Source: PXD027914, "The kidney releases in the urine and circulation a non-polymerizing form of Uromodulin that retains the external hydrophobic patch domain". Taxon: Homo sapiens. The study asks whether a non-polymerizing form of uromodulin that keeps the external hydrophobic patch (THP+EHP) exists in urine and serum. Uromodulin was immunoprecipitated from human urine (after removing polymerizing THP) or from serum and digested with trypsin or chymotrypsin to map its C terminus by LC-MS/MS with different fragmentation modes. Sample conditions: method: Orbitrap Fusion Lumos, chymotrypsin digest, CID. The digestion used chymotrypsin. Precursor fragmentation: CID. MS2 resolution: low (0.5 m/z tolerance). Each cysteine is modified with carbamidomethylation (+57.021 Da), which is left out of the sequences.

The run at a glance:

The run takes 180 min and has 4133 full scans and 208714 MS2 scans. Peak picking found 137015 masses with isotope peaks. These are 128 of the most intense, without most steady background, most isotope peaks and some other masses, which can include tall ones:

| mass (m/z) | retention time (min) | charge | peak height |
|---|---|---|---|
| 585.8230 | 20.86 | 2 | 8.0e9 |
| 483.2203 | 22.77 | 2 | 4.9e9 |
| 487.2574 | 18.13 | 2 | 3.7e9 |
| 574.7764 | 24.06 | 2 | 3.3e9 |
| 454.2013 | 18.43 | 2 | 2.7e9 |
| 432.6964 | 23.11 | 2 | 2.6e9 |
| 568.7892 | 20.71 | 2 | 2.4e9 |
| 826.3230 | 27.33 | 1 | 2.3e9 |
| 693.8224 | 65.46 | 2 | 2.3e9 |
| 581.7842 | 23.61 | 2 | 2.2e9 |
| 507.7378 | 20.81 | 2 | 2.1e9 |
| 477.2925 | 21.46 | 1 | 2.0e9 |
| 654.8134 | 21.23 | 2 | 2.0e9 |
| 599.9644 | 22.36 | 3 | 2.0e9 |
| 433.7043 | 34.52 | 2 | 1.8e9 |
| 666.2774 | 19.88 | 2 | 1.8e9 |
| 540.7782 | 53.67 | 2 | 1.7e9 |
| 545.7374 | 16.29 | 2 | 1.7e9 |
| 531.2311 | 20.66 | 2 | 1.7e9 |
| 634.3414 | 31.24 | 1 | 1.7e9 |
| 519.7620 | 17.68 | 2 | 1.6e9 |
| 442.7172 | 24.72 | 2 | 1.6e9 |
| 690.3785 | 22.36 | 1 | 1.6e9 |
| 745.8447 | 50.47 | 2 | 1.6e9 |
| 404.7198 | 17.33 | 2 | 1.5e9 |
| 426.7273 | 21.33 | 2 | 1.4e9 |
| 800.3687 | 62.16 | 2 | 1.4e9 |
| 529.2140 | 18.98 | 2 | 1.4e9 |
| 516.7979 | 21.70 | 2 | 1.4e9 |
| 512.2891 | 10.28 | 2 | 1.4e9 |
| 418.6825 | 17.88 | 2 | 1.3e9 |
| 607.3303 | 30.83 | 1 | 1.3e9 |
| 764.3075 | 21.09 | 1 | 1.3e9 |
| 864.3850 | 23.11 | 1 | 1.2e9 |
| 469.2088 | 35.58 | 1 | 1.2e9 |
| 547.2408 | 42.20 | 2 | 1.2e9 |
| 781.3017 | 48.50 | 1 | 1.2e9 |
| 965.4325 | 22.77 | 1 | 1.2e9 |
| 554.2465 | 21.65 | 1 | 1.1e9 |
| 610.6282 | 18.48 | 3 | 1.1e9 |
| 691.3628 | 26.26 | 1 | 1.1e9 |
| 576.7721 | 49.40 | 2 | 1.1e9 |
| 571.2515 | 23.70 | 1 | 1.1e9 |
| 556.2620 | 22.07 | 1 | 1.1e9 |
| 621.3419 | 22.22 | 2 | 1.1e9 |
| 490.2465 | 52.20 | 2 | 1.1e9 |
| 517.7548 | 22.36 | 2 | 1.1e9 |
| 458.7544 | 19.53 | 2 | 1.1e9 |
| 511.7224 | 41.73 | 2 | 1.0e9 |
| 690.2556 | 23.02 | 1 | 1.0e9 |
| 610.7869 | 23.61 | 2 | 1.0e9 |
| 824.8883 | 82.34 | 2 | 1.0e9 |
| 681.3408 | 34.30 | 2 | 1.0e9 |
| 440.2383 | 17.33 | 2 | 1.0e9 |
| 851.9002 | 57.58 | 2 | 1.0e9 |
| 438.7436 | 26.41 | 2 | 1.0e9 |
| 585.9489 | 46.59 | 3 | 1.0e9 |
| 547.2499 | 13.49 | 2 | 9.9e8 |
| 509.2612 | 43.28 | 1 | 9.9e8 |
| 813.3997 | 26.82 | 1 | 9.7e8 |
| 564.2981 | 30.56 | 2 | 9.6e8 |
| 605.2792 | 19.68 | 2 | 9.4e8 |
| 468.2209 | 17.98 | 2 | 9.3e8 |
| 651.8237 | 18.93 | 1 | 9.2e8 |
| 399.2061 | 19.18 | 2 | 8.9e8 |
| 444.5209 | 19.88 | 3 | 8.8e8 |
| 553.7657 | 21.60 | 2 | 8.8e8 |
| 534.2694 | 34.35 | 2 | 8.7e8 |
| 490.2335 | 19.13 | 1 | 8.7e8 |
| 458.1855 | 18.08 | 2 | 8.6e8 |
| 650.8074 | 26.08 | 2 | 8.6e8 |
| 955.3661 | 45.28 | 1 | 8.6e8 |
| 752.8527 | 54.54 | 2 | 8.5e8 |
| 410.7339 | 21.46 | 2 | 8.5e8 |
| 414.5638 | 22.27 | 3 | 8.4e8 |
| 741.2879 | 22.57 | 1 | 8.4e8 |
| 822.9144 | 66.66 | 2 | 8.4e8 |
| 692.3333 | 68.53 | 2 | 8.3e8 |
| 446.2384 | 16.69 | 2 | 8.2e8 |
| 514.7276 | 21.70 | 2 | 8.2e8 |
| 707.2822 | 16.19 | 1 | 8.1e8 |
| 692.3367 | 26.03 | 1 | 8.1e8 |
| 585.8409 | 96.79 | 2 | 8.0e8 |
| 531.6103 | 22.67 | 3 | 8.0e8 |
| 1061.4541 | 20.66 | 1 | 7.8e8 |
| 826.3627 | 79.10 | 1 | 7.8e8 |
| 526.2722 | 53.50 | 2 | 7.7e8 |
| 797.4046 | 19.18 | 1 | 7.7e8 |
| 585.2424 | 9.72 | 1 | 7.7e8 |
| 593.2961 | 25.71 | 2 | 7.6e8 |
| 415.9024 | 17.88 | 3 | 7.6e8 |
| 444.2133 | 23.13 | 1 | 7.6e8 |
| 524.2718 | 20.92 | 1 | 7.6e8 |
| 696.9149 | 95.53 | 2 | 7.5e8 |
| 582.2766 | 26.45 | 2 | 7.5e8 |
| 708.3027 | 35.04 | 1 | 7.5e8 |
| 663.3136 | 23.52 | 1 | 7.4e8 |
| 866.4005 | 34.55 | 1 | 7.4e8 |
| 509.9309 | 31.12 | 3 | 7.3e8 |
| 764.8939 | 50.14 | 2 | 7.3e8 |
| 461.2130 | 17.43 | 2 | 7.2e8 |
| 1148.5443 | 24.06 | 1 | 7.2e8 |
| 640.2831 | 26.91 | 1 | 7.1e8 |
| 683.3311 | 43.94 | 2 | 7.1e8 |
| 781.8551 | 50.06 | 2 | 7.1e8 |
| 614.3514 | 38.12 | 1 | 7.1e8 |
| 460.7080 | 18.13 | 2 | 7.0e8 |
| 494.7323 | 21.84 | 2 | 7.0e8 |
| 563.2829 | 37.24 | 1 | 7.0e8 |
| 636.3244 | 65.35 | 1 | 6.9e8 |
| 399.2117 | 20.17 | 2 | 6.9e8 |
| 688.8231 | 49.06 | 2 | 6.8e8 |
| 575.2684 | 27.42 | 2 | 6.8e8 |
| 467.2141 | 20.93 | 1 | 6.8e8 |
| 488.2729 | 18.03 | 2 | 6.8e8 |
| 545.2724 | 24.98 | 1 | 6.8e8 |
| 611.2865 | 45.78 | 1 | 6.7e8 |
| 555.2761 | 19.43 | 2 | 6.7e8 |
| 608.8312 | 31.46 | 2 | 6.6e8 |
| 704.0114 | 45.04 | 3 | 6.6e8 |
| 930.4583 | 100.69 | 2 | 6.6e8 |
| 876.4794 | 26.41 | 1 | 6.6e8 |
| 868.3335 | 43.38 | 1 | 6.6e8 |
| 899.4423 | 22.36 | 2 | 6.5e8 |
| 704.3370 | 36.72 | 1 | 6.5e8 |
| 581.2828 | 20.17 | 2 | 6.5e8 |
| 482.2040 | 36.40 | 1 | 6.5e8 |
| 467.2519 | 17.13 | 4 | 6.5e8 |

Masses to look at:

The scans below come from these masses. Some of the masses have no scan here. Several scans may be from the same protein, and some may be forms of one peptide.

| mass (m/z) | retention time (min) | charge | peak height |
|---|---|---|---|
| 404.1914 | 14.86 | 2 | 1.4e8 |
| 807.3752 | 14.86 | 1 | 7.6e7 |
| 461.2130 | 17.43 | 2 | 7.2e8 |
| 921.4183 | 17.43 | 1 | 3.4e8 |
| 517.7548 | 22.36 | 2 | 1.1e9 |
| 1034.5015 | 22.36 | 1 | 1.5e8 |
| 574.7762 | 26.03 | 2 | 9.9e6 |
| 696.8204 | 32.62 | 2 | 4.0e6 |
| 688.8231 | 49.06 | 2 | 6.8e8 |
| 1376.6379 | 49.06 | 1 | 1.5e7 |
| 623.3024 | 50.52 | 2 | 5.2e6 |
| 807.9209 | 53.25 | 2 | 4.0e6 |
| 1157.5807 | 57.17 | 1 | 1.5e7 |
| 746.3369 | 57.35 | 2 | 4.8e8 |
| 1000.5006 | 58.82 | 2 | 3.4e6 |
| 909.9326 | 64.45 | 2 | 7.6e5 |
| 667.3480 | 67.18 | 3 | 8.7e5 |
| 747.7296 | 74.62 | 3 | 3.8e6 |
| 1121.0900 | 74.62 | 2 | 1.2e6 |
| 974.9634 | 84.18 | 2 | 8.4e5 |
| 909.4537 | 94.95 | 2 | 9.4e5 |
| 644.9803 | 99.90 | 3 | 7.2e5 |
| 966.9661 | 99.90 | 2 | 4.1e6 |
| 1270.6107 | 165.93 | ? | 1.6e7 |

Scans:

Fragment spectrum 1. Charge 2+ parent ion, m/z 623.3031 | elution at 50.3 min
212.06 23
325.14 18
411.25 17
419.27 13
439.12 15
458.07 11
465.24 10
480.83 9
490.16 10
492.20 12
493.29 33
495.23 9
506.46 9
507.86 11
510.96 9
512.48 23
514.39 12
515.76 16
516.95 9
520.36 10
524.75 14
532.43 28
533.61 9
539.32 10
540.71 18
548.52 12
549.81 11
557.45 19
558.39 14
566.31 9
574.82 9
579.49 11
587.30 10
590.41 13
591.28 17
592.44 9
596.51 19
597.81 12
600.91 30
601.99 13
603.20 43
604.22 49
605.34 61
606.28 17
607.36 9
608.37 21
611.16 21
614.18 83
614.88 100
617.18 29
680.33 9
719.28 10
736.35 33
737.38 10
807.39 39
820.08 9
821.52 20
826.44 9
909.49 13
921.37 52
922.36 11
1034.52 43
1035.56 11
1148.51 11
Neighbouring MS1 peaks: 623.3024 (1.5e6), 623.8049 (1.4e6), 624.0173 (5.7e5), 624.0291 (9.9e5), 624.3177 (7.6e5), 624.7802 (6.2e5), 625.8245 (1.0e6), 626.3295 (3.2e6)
Proposed peptide: PNLNADQRNGF - firm
Source protein: Immunoglobulin G-binding protein A (spa, P38507, Staphylococcus aureus), a common contaminant
Identified fragments:
493.29: y4
736.35: y6
807.39: y7
921.37: y8
1034.52: y9
1148.51: y10
574.82: y10^2+
212.06: b2
325.14: b3
439.12: b4
909.49: b8
719.28: y6-NH3
492.20: b5-H2O
608.37: b6-NH3
411.25: a4
614.18: precursor-H2O^2+
737.38: y6 iso1
922.36: y8 iso1
1035.56: y9 iso1

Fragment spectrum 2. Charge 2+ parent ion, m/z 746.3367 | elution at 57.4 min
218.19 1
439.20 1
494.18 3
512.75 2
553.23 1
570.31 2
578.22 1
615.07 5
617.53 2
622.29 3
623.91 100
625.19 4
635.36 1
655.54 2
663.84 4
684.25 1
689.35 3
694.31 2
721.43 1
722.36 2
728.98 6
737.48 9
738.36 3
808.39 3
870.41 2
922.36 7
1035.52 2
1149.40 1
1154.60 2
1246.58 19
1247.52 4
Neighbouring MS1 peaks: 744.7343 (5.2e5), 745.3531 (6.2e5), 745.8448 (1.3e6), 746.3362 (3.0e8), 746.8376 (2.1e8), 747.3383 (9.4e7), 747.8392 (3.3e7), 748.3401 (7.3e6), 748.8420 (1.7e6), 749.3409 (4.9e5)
Proposed peptide: NMPNLNADQRN(+0.98)GF - firm
Source protein: Immunoglobulin G-binding protein A (spa, P38507, Staphylococcus aureus), a common contaminant
Identified fragments:
494.18: y4
622.29: y5
808.39: y7
922.36: y8
1035.52: y9
1246.58: y11
623.91: y11^2+
689.35: y12^2+
570.31: b5
870.41: b8
1154.60: b10
663.84: b12^2+
439.20: b4-H2O
553.23: b5-NH3
1247.52: y11 iso1

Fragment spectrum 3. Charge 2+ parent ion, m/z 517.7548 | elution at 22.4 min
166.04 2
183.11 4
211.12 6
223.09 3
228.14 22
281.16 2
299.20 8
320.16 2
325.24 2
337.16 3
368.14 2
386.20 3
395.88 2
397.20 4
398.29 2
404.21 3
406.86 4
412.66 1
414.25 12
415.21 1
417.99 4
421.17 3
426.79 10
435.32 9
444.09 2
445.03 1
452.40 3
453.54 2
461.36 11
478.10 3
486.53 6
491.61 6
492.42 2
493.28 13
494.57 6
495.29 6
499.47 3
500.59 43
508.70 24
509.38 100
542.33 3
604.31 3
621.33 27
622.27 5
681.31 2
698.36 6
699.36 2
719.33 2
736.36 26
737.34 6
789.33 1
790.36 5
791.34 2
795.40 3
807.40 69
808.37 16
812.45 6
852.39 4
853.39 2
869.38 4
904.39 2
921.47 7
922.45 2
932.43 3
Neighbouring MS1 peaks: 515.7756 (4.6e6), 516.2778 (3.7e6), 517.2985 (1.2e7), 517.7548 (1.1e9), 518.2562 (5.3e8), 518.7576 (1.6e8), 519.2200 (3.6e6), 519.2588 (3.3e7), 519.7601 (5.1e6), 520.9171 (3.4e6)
Relative to scan 1, the neutral mass is about 211.10 Da lighter. Shared peaks include that scan's y4, y6, y7 and y8. Moved by the same mass: scan 1's b4 to 228.14 (b2 here), b8 to 698.36 (b6 here).
Proposed peptide: LNADQRNGF - firm
Source protein: Immunoglobulin G-binding protein A (spa, P38507, Staphylococcus aureus), a common contaminant
Identified fragments:
223.09: y2
337.16: y3
493.28: y4
621.33: y5
736.36: y6
807.40: y7
404.21: y7^2+
921.47: y8
461.36: y8^2+
228.14: b2
299.20: b3
414.25: b4
542.33: b5
698.36: b6
812.45: b7
869.38: b8
435.32: b8^2+
604.31: y5-NH3
790.36: y7-NH3
904.39: y8-NH3
211.12: b2-NH3
397.20: b4-NH3
681.31: b6-NH3
795.40: b7-NH3
852.39: b8-NH3
386.20: a4
508.70: precursor-H2O^2+
415.21: b4 iso1
622.27: y5 iso1
699.36: b6 iso1
737.34: y6 iso1
791.34: y7-NH3 iso1
808.37: y7 iso1
853.39: b8-NH3 iso1
922.45: y8 iso1

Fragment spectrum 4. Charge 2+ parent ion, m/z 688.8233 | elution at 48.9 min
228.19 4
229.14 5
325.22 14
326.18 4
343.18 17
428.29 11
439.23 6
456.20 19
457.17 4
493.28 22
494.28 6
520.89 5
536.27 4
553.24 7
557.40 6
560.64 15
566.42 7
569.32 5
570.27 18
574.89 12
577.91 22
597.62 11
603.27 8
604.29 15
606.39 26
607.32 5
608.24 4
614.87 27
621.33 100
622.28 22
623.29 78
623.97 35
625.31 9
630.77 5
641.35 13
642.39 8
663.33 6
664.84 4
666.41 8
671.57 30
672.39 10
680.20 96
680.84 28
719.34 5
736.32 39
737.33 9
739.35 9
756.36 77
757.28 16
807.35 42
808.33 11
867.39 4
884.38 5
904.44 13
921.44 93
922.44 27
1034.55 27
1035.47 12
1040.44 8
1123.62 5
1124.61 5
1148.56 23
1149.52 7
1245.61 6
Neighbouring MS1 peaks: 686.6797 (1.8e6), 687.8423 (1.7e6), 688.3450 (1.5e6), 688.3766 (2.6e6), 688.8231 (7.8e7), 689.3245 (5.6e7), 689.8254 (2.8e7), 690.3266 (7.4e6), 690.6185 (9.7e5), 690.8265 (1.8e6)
Against scan 1, the neutral mass is about 131.04 Da heavier. Recurring here: scan 1's y4, y6, y7, y8, y9, y10 and y10^2+. Moved by the same mass: scan 1's b2 to 343.18 (b3 here), b3 to 456.20 (b4 here), b4 to 570.27 (b5 here), b8 to 1040.44 (b9 here).
Proposed peptide: MPNLNADQRNGF - firm
Source protein: Immunoglobulin G-binding protein A (spa, P38507, Staphylococcus aureus), a common contaminant
Identified fragments:
493.28: y4
621.33: y5
736.32: y6
807.35: y7
921.44: y8
1034.55: y9
1148.56: y10
574.89: y10^2+
1245.61: y11
229.14: b2
343.18: b3
456.20: b4
570.27: b5
641.35: b6
756.36: b7
884.38: b8
1040.44: b9
520.89: b9^2+
577.91: b10^2+
606.39: b11^2+
603.27: y5-H2O
604.29: y5-NH3
719.34: y6-NH3
904.44: y8-NH3
325.22: b3-H2O
439.23: b4-NH3
553.24: b5-NH3
739.35: b7-NH3
867.39: b8-NH3
428.29: a4
623.29: y11^2+ or b6-H2O
680.20: precursor-H2O^2+
457.17: b4 iso1
494.28: y4 iso1
622.28: y5 iso1
737.33: y6 iso1
757.28: b7 iso1
808.33: y7 iso1
922.44: y8 iso1
1035.47: y9 iso1
1149.52: y10 iso1

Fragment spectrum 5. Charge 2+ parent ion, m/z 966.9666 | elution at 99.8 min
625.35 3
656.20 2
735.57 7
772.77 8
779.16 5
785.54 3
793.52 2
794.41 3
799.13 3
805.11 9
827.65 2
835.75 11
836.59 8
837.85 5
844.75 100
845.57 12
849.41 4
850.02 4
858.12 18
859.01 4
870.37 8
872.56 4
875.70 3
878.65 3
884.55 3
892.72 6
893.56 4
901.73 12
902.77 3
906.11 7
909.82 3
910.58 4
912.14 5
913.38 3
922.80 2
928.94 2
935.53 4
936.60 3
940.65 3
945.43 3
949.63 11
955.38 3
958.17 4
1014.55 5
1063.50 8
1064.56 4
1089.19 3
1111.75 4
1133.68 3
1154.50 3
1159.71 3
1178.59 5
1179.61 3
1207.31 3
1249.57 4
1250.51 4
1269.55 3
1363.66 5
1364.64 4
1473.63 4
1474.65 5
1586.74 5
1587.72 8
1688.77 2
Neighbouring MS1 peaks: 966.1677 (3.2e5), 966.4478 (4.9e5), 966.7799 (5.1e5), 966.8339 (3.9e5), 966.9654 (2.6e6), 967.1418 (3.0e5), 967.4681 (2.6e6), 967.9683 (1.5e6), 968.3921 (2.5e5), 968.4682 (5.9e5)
Relative to scan 2, this peptide measures about 441.26 Da heavier. Recurring here: that scan's b8 and b10. Moved by the same mass, divided by the ion's charge: that scan's y4 to 935.53 (y8 here), y5 to 1063.50 (y9 here), y7 to 1249.57 (y11 here), y8 to 1363.66 (y12 here), y11^2+ to 844.75 (y15^2+ here).
Proposed peptide: NMPNLNADQRN(+0.98)GFIQSL - firm
Source protein: Immunoglobulin G-binding protein A (spa, P38507, Staphylococcus aureus), a common contaminant
Identified fragments:
935.53: y8
1063.50: y9
1178.59: y10
1249.57: y11
625.35: y11^2+
1363.66: y12
844.75: y15^2+
870.37: b8
1154.50: b10
1269.55: b11
1473.63: b13
1586.74: b14
858.12: b15^2+
835.75: y15-H2O^2+
1064.56: y9 iso1
1179.61: y10 iso1
1364.64: y12 iso1

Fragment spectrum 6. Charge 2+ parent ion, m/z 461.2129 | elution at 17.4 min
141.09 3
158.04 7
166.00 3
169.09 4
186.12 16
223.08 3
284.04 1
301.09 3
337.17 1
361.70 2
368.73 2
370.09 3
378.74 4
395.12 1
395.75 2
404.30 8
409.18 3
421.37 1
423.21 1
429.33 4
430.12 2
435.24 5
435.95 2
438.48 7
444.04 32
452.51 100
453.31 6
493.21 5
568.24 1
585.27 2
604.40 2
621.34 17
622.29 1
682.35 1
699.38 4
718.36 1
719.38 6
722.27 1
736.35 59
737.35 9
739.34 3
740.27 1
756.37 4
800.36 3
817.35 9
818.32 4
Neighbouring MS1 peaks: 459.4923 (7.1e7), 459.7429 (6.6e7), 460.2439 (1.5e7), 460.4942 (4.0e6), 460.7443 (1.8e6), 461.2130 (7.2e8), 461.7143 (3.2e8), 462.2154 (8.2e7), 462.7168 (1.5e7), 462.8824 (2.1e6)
Against scan 3, this peptide measures about 113.08 Da lighter. The peaks in common include scan 3's y2, y3, y4, y5, y6 and y7^2+. Moved by the same mass: scan 3's b3 to 186.12 (b2 here), b4 to 301.09 (b3 here), b5 to 429.33 (b4 here), b6 to 585.27 (b5 here), b7 to 699.38 (b6 here).
Proposed peptide: NADQRNGF - firm
Source protein: Immunoglobulin G-binding protein A (spa, P38507, Staphylococcus aureus), a common contaminant
Identified fragments:
166.00: y1
223.08: y2
337.17: y3
493.21: y4
621.34: y5
736.35: y6
368.73: y6^2+
404.30: y7^2+
186.12: b2
301.09: b3
429.33: b4
585.27: b5
699.38: b6
756.37: b7
719.38: y6-NH3
169.09: b2-NH3
739.34: b7-NH3
158.04: a2
452.51: precursor-H2O^2+
622.29: y5 iso1
737.35: y6 iso1
740.27: b7-NH3 iso1

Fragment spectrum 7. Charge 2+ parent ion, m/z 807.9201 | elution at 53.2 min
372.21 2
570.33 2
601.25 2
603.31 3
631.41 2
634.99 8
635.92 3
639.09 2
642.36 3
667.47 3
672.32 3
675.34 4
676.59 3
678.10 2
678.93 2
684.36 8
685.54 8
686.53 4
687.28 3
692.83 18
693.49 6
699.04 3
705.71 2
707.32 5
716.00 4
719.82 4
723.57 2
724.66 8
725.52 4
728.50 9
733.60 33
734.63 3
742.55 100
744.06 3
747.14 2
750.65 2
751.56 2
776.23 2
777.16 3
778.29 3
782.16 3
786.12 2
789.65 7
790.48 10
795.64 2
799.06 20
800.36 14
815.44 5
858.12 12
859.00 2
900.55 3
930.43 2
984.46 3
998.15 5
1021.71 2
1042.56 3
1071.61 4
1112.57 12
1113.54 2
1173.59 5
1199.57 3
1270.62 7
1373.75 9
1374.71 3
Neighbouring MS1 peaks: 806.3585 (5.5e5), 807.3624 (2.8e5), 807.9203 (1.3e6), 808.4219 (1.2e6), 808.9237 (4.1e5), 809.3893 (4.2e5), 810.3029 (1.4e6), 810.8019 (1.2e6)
Proposed peptide: IQSLKDDPSQSANVL - firm
Source protein: Immunoglobulin G-binding protein A (spa, P38507, Staphylococcus aureus), a common contaminant
Identified fragments:
631.41: y6
815.44: y8
930.43: y9
1173.59: y11
1373.75: y13
570.33: b5
800.36: b7
984.46: b9
1112.57: b10
1199.57: b11
1270.62: b12
692.83: b13^2+
667.47: b6-H2O
733.60: b14-H2O^2+
742.55: b14^2+ or y14-H2O^2+
799.06: precursor-H2O^2+
1113.54: b10 iso1
1374.71: y13 iso1

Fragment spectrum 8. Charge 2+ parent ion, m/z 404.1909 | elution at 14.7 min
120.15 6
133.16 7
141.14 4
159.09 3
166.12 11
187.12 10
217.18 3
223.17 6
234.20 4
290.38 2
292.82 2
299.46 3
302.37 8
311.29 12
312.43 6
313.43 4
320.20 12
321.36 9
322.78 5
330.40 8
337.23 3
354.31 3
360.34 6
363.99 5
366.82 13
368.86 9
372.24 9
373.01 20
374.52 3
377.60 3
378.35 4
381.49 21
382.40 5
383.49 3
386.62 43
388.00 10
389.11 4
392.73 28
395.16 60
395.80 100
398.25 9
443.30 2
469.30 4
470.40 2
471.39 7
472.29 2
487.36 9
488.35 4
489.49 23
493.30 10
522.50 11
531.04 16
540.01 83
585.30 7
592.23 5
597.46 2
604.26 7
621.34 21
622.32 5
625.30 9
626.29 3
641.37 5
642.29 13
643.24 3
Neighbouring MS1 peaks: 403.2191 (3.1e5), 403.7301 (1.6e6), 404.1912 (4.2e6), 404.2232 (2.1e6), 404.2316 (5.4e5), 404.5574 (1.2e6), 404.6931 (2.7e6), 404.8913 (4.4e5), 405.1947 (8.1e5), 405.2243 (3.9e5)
Relative to scan 6, the neutral mass is about 114.04 Da lighter. Shared peaks include scan 6's y1, y2, y3, y4, y5 and y6^2+. Shifted by that mass: scan 6's b3 to 187.12 (b2 here), b5 to 471.39 (b4 here), b6 to 585.30 (b5 here), b7 to 642.29 (b6 here).
Proposed peptide: ADQRNGF - firm
Source protein: Immunoglobulin G-binding protein A (spa, P38507, Staphylococcus aureus), a common contaminant
Identified fragments:
166.12: y1
223.17: y2
337.23: y3
493.30: y4
621.34: y5
311.29: y5^2+
368.86: y6^2+
187.12: b2
471.39: b4
585.30: b5
642.29: b6
320.20: y3-NH3
625.30: b6-NH3
159.09: a2
443.30: a4
395.16: precursor-H2O^2+
120.15: imm F
472.29: b4 iso1
622.32: y5 iso1
626.29: b6-NH3 iso1
643.24: b6 iso1

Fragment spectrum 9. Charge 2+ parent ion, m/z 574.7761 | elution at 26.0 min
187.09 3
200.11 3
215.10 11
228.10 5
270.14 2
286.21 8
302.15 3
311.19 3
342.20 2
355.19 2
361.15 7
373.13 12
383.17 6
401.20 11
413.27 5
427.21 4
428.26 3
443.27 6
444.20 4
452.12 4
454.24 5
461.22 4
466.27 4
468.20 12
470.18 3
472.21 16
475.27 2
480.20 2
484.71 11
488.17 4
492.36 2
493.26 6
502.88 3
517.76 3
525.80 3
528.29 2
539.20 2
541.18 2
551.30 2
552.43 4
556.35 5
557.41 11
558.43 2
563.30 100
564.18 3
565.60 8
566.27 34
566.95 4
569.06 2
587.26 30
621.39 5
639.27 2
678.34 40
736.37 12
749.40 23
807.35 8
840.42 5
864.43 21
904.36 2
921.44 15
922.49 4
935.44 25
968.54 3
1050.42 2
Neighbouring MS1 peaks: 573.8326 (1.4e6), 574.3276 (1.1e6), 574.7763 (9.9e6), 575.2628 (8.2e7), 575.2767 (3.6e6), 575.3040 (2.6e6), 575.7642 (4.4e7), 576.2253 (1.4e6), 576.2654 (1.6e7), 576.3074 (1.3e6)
Relative to scan 1, this peptide measures about 97.05 Da lighter. The peaks in common include scan 1's y4, y6, y7 and y8. Moved by the same mass: that scan's b3 to 228.10 (b2 here), b4 to 342.20 (b3 here).
Proposed peptide: NLNADQRNGF - firm
Source protein: Immunoglobulin G-binding protein A (spa, P38507, Staphylococcus aureus), a common contaminant
Identified fragments:
493.26: y4
621.39: y5
311.19: y5^2+
736.37: y6
807.35: y7
921.44: y8
228.10: b2
342.20: b3
413.27: b4
528.29: b5
475.27: y4-H2O
904.36: y8-NH3
639.27: b6-NH3
200.11: a2
565.60: precursor-H2O^2+
922.49: y8 iso1

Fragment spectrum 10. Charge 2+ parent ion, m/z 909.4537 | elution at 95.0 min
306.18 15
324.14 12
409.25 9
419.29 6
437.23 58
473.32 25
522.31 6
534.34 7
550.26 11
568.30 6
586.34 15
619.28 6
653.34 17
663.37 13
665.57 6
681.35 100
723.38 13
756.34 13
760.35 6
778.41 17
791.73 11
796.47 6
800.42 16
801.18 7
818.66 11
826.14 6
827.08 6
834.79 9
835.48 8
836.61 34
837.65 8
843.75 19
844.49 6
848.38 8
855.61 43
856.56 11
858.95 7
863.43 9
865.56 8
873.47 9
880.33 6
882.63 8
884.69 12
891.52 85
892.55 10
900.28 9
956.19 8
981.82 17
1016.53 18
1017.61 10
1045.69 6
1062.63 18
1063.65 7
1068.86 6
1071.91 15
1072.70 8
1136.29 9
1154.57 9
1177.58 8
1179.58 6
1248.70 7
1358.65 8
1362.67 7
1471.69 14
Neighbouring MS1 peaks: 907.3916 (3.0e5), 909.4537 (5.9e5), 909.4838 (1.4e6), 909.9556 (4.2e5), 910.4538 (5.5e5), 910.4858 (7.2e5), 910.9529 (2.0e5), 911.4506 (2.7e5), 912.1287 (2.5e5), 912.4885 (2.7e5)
Compared with scan 4, this peptide measures about 441.26 Da heavier. The peaks in common include that scan's b7. Shifted by that mass: scan 4's y5 to 1062.63 (y9 here), y6 to 1177.58 (y10 here), y7 to 1248.70 (y11 here), y8 to 1362.67 (y12 here).
Proposed peptide: MPNLNADQRNGFIQSL - firm
Source protein: Immunoglobulin G-binding protein A (spa, P38507, Staphylococcus aureus), a common contaminant
Identified fragments:
778.41: y7
1062.63: y9
1177.58: y10
1248.70: y11
1362.67: y12
756.34: b7
1154.57: b10
1358.65: b12
1471.69: b13
800.42: b14^2+
760.35: y7-H2O
1045.69: y9-NH3
900.28: precursor-H2O^2+
1063.65: y9 iso1

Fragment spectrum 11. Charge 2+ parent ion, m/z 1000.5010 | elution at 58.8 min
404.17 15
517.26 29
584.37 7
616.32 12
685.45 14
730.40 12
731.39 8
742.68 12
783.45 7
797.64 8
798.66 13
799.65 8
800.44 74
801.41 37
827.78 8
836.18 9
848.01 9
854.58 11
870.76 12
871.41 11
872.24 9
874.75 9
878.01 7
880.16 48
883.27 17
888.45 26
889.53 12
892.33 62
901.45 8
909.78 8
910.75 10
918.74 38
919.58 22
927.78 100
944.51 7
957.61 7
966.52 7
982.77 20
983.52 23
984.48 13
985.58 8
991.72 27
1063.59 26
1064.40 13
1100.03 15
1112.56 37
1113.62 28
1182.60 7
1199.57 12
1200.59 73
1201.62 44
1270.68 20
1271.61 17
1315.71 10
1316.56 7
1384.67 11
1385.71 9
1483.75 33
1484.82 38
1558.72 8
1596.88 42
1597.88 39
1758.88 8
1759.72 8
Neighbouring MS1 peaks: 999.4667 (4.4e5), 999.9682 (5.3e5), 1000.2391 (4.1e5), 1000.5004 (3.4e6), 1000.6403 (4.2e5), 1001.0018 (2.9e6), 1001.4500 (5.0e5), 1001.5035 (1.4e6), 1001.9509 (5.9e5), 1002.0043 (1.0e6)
Against scan 7, this peptide measures about 385.16 Da heavier. The peaks in common include that scan's b7, b10, b11 and b12. Shifted by that mass: that scan's y8 to 1200.59 (y12 here), y9 to 1315.71 (y13 here), y11 to 1558.72 (y15 here), y13 to 1758.88 (y17 here).
Proposed peptide: IQSLKDDPSQSANVLGEAQ - firm
Source protein: Immunoglobulin G-binding protein A (spa, P38507, Staphylococcus aureus), a common contaminant
Identified fragments:
404.17: y4
517.26: y5
616.32: y6
730.40: y7
888.45: y9
1200.59: y12
1315.71: y13
1558.72: y15
1758.88: y17
880.16: y17^2+
685.45: b6
800.44: b7
1112.56: b10
1199.57: b11
1270.68: b12
1384.67: b13
1483.75: b14
1596.88: b15
927.78: b18^2+
966.52: b9-H2O
991.72: precursor-H2O^2+
889.53: y9 iso1
1113.62: b10 iso1
1201.62: y12 iso1
1271.61: b12 iso1
1316.56: y13 iso1
1385.71: b13 iso1
1484.82: b14 iso1
1597.88: b15 iso1
1759.72: y17 iso1

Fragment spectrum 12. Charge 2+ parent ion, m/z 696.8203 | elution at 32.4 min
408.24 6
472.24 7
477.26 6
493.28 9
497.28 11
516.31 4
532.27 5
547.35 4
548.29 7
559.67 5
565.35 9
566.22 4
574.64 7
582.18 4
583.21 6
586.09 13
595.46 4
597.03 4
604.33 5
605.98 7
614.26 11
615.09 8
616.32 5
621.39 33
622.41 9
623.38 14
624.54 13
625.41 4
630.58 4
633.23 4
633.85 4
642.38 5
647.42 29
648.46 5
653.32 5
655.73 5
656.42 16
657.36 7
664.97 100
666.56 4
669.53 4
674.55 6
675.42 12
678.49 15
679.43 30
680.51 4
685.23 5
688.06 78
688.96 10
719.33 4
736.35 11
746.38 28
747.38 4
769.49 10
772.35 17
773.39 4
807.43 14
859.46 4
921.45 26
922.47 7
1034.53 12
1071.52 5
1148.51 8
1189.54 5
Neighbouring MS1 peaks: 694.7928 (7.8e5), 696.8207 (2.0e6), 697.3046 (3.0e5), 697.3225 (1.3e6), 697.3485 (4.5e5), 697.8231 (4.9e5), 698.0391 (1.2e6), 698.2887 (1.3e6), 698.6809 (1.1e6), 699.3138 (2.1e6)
Relative to scan 4, the neutral mass is about 15.99 Da heavier. Shared peaks include scan 4's y4, y5, y6, y7, y8, y9 and y10. Shifted by that mass: that scan's b4 to 472.24, b6 to 657.36, b7 to 772.35.
Proposed peptide: M(+15.99)PNLNADQRNGF - firm
Source protein: Immunoglobulin G-binding protein A (spa, P38507, Staphylococcus aureus), a common contaminant
Identified fragments:
493.28: y4
621.39: y5
736.35: y6
807.43: y7
921.45: y8
1034.53: y9
1148.51: y10
623.38: y11^2+
472.24: b4
657.36: b6
772.35: b7
604.33: y5-NH3
719.33: y6-NH3
614.26: b11^2+ or y11-H2O^2+
688.06: precursor-H2O^2+
622.41: y5 iso1
773.39: b7 iso1
922.47: y8 iso1

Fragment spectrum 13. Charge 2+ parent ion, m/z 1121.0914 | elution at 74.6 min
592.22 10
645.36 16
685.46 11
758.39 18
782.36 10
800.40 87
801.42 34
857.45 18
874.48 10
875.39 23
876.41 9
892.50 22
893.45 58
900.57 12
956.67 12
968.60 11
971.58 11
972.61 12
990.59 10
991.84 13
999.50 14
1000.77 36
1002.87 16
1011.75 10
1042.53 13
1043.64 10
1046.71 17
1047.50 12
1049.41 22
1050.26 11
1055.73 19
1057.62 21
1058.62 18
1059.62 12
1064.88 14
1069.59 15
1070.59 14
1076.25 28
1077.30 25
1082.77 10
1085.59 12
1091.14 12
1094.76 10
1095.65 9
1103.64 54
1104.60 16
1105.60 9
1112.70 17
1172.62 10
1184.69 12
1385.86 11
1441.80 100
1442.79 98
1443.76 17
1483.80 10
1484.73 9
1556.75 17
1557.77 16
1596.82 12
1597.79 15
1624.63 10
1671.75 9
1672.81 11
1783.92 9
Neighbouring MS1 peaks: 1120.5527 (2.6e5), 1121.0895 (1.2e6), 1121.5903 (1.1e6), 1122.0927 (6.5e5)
Compared with scan 11, this peptide measures about 241.18 Da heavier. Shared peaks include scan 11's b6, b7, b14 and b15. Moved by the same mass: that scan's y4 to 645.36 (y6 here), y5 to 758.39 (y7 here), y6 to 857.45 (y8 here), y7 to 971.58 (y9 here), y12 to 1441.80 (y14 here).
Proposed peptide: IQSLKDDPSQSANVLGEAQKL - firm
Source protein: Immunoglobulin G-binding protein A (spa, P38507, Staphylococcus aureus), a common contaminant
Identified fragments:
645.36: y6
758.39: y7
857.45: y8
971.58: y9
1042.53: y10
1441.80: y14
1556.75: y15
1671.75: y16
900.57: y17^2+
1000.77: y19^2+
685.46: b6
800.40: b7
1483.80: b14
1596.82: b15
782.36: b7-H2O
1055.73: b20^2+ or y20-H2O^2+
801.42: b7 iso1
1043.64: y10 iso1
1442.79: y14 iso1
1484.73: b14 iso1
1557.77: y15 iso1
1672.81: y16 iso1

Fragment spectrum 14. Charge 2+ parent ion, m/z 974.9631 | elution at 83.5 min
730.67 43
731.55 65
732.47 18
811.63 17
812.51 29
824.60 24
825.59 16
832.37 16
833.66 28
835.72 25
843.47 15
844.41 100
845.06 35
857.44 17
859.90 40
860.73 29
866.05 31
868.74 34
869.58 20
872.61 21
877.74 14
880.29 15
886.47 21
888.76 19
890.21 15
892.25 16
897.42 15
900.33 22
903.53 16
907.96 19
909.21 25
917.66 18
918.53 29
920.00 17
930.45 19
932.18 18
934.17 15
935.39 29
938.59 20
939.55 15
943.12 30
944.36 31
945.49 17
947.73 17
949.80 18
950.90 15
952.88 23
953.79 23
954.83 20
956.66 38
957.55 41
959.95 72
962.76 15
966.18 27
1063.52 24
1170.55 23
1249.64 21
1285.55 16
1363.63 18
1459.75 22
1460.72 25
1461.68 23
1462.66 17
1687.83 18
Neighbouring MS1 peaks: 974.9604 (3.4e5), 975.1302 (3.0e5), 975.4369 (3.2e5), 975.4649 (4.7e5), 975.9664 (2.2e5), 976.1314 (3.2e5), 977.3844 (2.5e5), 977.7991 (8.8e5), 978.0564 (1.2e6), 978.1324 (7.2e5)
Against scan 5, this peptide measures about 15.99 Da heavier. Shared peaks include scan 5's y8, y9, y11, y12 and y15^2+. Shifted by that mass, divided by the ion's charge: scan 5's b8 to 886.47, b10 to 1170.55, b11 to 1285.55, b15^2+ to 866.05.
Proposed peptide: NM(+15.99)PNLNADQRN(+0.98)GFIQSL - good
Source protein: Immunoglobulin G-binding protein A (spa, P38507, Staphylococcus aureus), a common contaminant
Identified fragments:
935.39: y8
1063.52: y9
1249.64: y11
1363.63: y12
1687.83: y15
844.41: y15^2+
886.47: b8
1170.55: b10
1285.55: b11
866.05: b15^2+
1459.75: y13-NH3
966.18: precursor-H2O^2+

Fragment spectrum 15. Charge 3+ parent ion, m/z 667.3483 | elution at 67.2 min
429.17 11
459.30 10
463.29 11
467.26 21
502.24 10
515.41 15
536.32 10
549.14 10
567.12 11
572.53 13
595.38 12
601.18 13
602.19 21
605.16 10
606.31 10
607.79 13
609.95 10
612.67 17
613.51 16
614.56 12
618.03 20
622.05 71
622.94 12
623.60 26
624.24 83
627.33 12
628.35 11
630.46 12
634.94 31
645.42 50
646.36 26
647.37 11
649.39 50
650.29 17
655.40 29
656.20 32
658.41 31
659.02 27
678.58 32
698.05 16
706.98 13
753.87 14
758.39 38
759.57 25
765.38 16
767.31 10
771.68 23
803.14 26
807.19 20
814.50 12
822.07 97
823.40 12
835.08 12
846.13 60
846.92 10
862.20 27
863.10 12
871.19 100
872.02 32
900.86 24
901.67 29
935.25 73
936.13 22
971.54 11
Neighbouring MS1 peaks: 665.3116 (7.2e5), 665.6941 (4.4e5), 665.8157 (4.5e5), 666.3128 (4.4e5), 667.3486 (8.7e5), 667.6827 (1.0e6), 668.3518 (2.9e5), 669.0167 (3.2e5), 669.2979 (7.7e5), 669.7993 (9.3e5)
Relative to scan 13, the neutral mass is about 241.15 Da lighter. Recurring here: that scan's y6, y7 and y9.
Proposed peptide: SLKDDPSQSANVLGEAQKL - firm
Source protein: Immunoglobulin G-binding protein A (spa, P38507, Staphylococcus aureus), a common contaminant
Identified fragments:
459.30: y4
645.42: y6
758.39: y7
971.54: y9
656.20: b6
515.41: b10^2+
572.53: b11^2+
622.05: b12^2+
678.58: b13^2+
706.98: b14^2+
935.25: b18^2+
871.19: b17^2+ or b8
646.36: y6 iso1

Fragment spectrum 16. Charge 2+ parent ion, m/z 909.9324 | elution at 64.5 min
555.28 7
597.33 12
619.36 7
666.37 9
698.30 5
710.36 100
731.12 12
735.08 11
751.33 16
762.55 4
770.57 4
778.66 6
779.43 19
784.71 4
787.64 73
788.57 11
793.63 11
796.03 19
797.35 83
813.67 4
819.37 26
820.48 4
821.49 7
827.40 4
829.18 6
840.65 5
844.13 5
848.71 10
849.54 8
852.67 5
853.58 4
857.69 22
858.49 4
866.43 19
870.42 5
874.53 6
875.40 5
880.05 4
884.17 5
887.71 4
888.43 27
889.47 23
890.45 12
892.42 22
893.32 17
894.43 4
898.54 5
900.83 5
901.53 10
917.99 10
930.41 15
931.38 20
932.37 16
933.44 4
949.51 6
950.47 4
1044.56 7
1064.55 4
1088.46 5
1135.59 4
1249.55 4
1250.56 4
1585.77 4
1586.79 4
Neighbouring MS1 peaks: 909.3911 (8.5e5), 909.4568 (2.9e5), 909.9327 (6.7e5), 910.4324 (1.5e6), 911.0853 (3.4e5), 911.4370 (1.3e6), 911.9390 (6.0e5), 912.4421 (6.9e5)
Relative to scan 5, this peptide measures about 114.07 Da lighter. Shared peaks include that scan's b8 and b15^2+. Shifted by that mass: that scan's y8 to 821.49 (y7 here), y9 to 949.51 (y8 here), y10 to 1064.55 (y9 here), y11 to 1135.59 (y10 here), y12 to 1249.55 (y11 here).
Proposed peptide: NMPNLNADQRNGFIQS - firm
Source protein: Immunoglobulin G-binding protein A (spa, P38507, Staphylococcus aureus), a common contaminant
Identified fragments:
821.49: y7
949.51: y8
1064.55: y9
1135.59: y10
1249.55: y11
787.64: y14^2+
870.42: b8
1585.77: b14
793.63: b14^2+
857.69: b15^2+
931.38: y8-H2O
666.37: b6-H2O
950.47: y8 iso1
1586.79: b14 iso1

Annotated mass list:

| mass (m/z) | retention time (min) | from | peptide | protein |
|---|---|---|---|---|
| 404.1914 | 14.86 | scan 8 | ADQRNGF | spa of Staphylococcus aureus, a contaminant |
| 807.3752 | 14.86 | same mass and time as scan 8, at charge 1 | ADQRNGF | spa of Staphylococcus aureus, a contaminant |
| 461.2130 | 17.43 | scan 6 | NADQRNGF | spa of Staphylococcus aureus, a contaminant |
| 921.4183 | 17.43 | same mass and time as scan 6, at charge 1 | NADQRNGF | spa of Staphylococcus aureus, a contaminant |
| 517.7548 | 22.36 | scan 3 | LNADQRNGF | spa of Staphylococcus aureus, a contaminant |
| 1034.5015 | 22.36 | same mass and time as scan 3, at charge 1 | LNADQRNGF | spa of Staphylococcus aureus, a contaminant |
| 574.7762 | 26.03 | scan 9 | NLNADQRNGF | spa of Staphylococcus aureus, a contaminant |
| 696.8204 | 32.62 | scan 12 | M(+15.99)PNLNADQRNGF | spa of Staphylococcus aureus, a contaminant |
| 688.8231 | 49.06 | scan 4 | MPNLNADQRNGF | spa of Staphylococcus aureus, a contaminant |
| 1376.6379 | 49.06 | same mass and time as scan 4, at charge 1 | MPNLNADQRNGF | spa of Staphylococcus aureus, a contaminant |
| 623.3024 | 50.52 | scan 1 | PNLNADQRNGF | spa of Staphylococcus aureus, a contaminant |
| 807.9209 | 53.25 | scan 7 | IQSLKDDPSQSANVL | spa of Staphylococcus aureus, a contaminant |
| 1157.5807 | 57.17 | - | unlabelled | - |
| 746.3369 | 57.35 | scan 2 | NMPNLNADQRN(+0.98)GF | spa of Staphylococcus aureus, a contaminant |
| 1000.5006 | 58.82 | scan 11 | IQSLKDDPSQSANVLGEAQ | spa of Staphylococcus aureus, a contaminant |
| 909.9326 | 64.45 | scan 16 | NMPNLNADQRNGFIQS | spa of Staphylococcus aureus, a contaminant |
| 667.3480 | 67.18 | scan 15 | SLKDDPSQSANVLGEAQKL | spa of Staphylococcus aureus, a contaminant |
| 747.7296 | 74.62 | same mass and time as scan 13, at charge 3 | IQSLKDDPSQSANVLGEAQKL | spa of Staphylococcus aureus, a contaminant |
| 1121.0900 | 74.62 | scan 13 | IQSLKDDPSQSANVLGEAQKL | spa of Staphylococcus aureus, a contaminant |
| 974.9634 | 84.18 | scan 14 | NM(+15.99)PNLNADQRN(+0.98)GFIQSL | spa of Staphylococcus aureus, a contaminant |
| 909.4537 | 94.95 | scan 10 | MPNLNADQRNGFIQSL | spa of Staphylococcus aureus, a contaminant |
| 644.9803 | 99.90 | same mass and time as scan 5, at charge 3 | NMPNLNADQRN(+0.98)GFIQSL | spa of Staphylococcus aureus, a contaminant |
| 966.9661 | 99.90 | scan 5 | NMPNLNADQRN(+0.98)GFIQSL | spa of Staphylococcus aureus, a contaminant |
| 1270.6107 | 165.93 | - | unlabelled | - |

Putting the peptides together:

- Scans 1, 2, 3, 4, 5, 6, 7, 8, 9, 10, 11, 12, 13, 14, 15 and 16: 14 peptides of Immunoglobulin G-binding protein A (spa, P38507, Staphylococcus aureus), a common contaminant. These scans cover residues 52-85 of its 508 residues.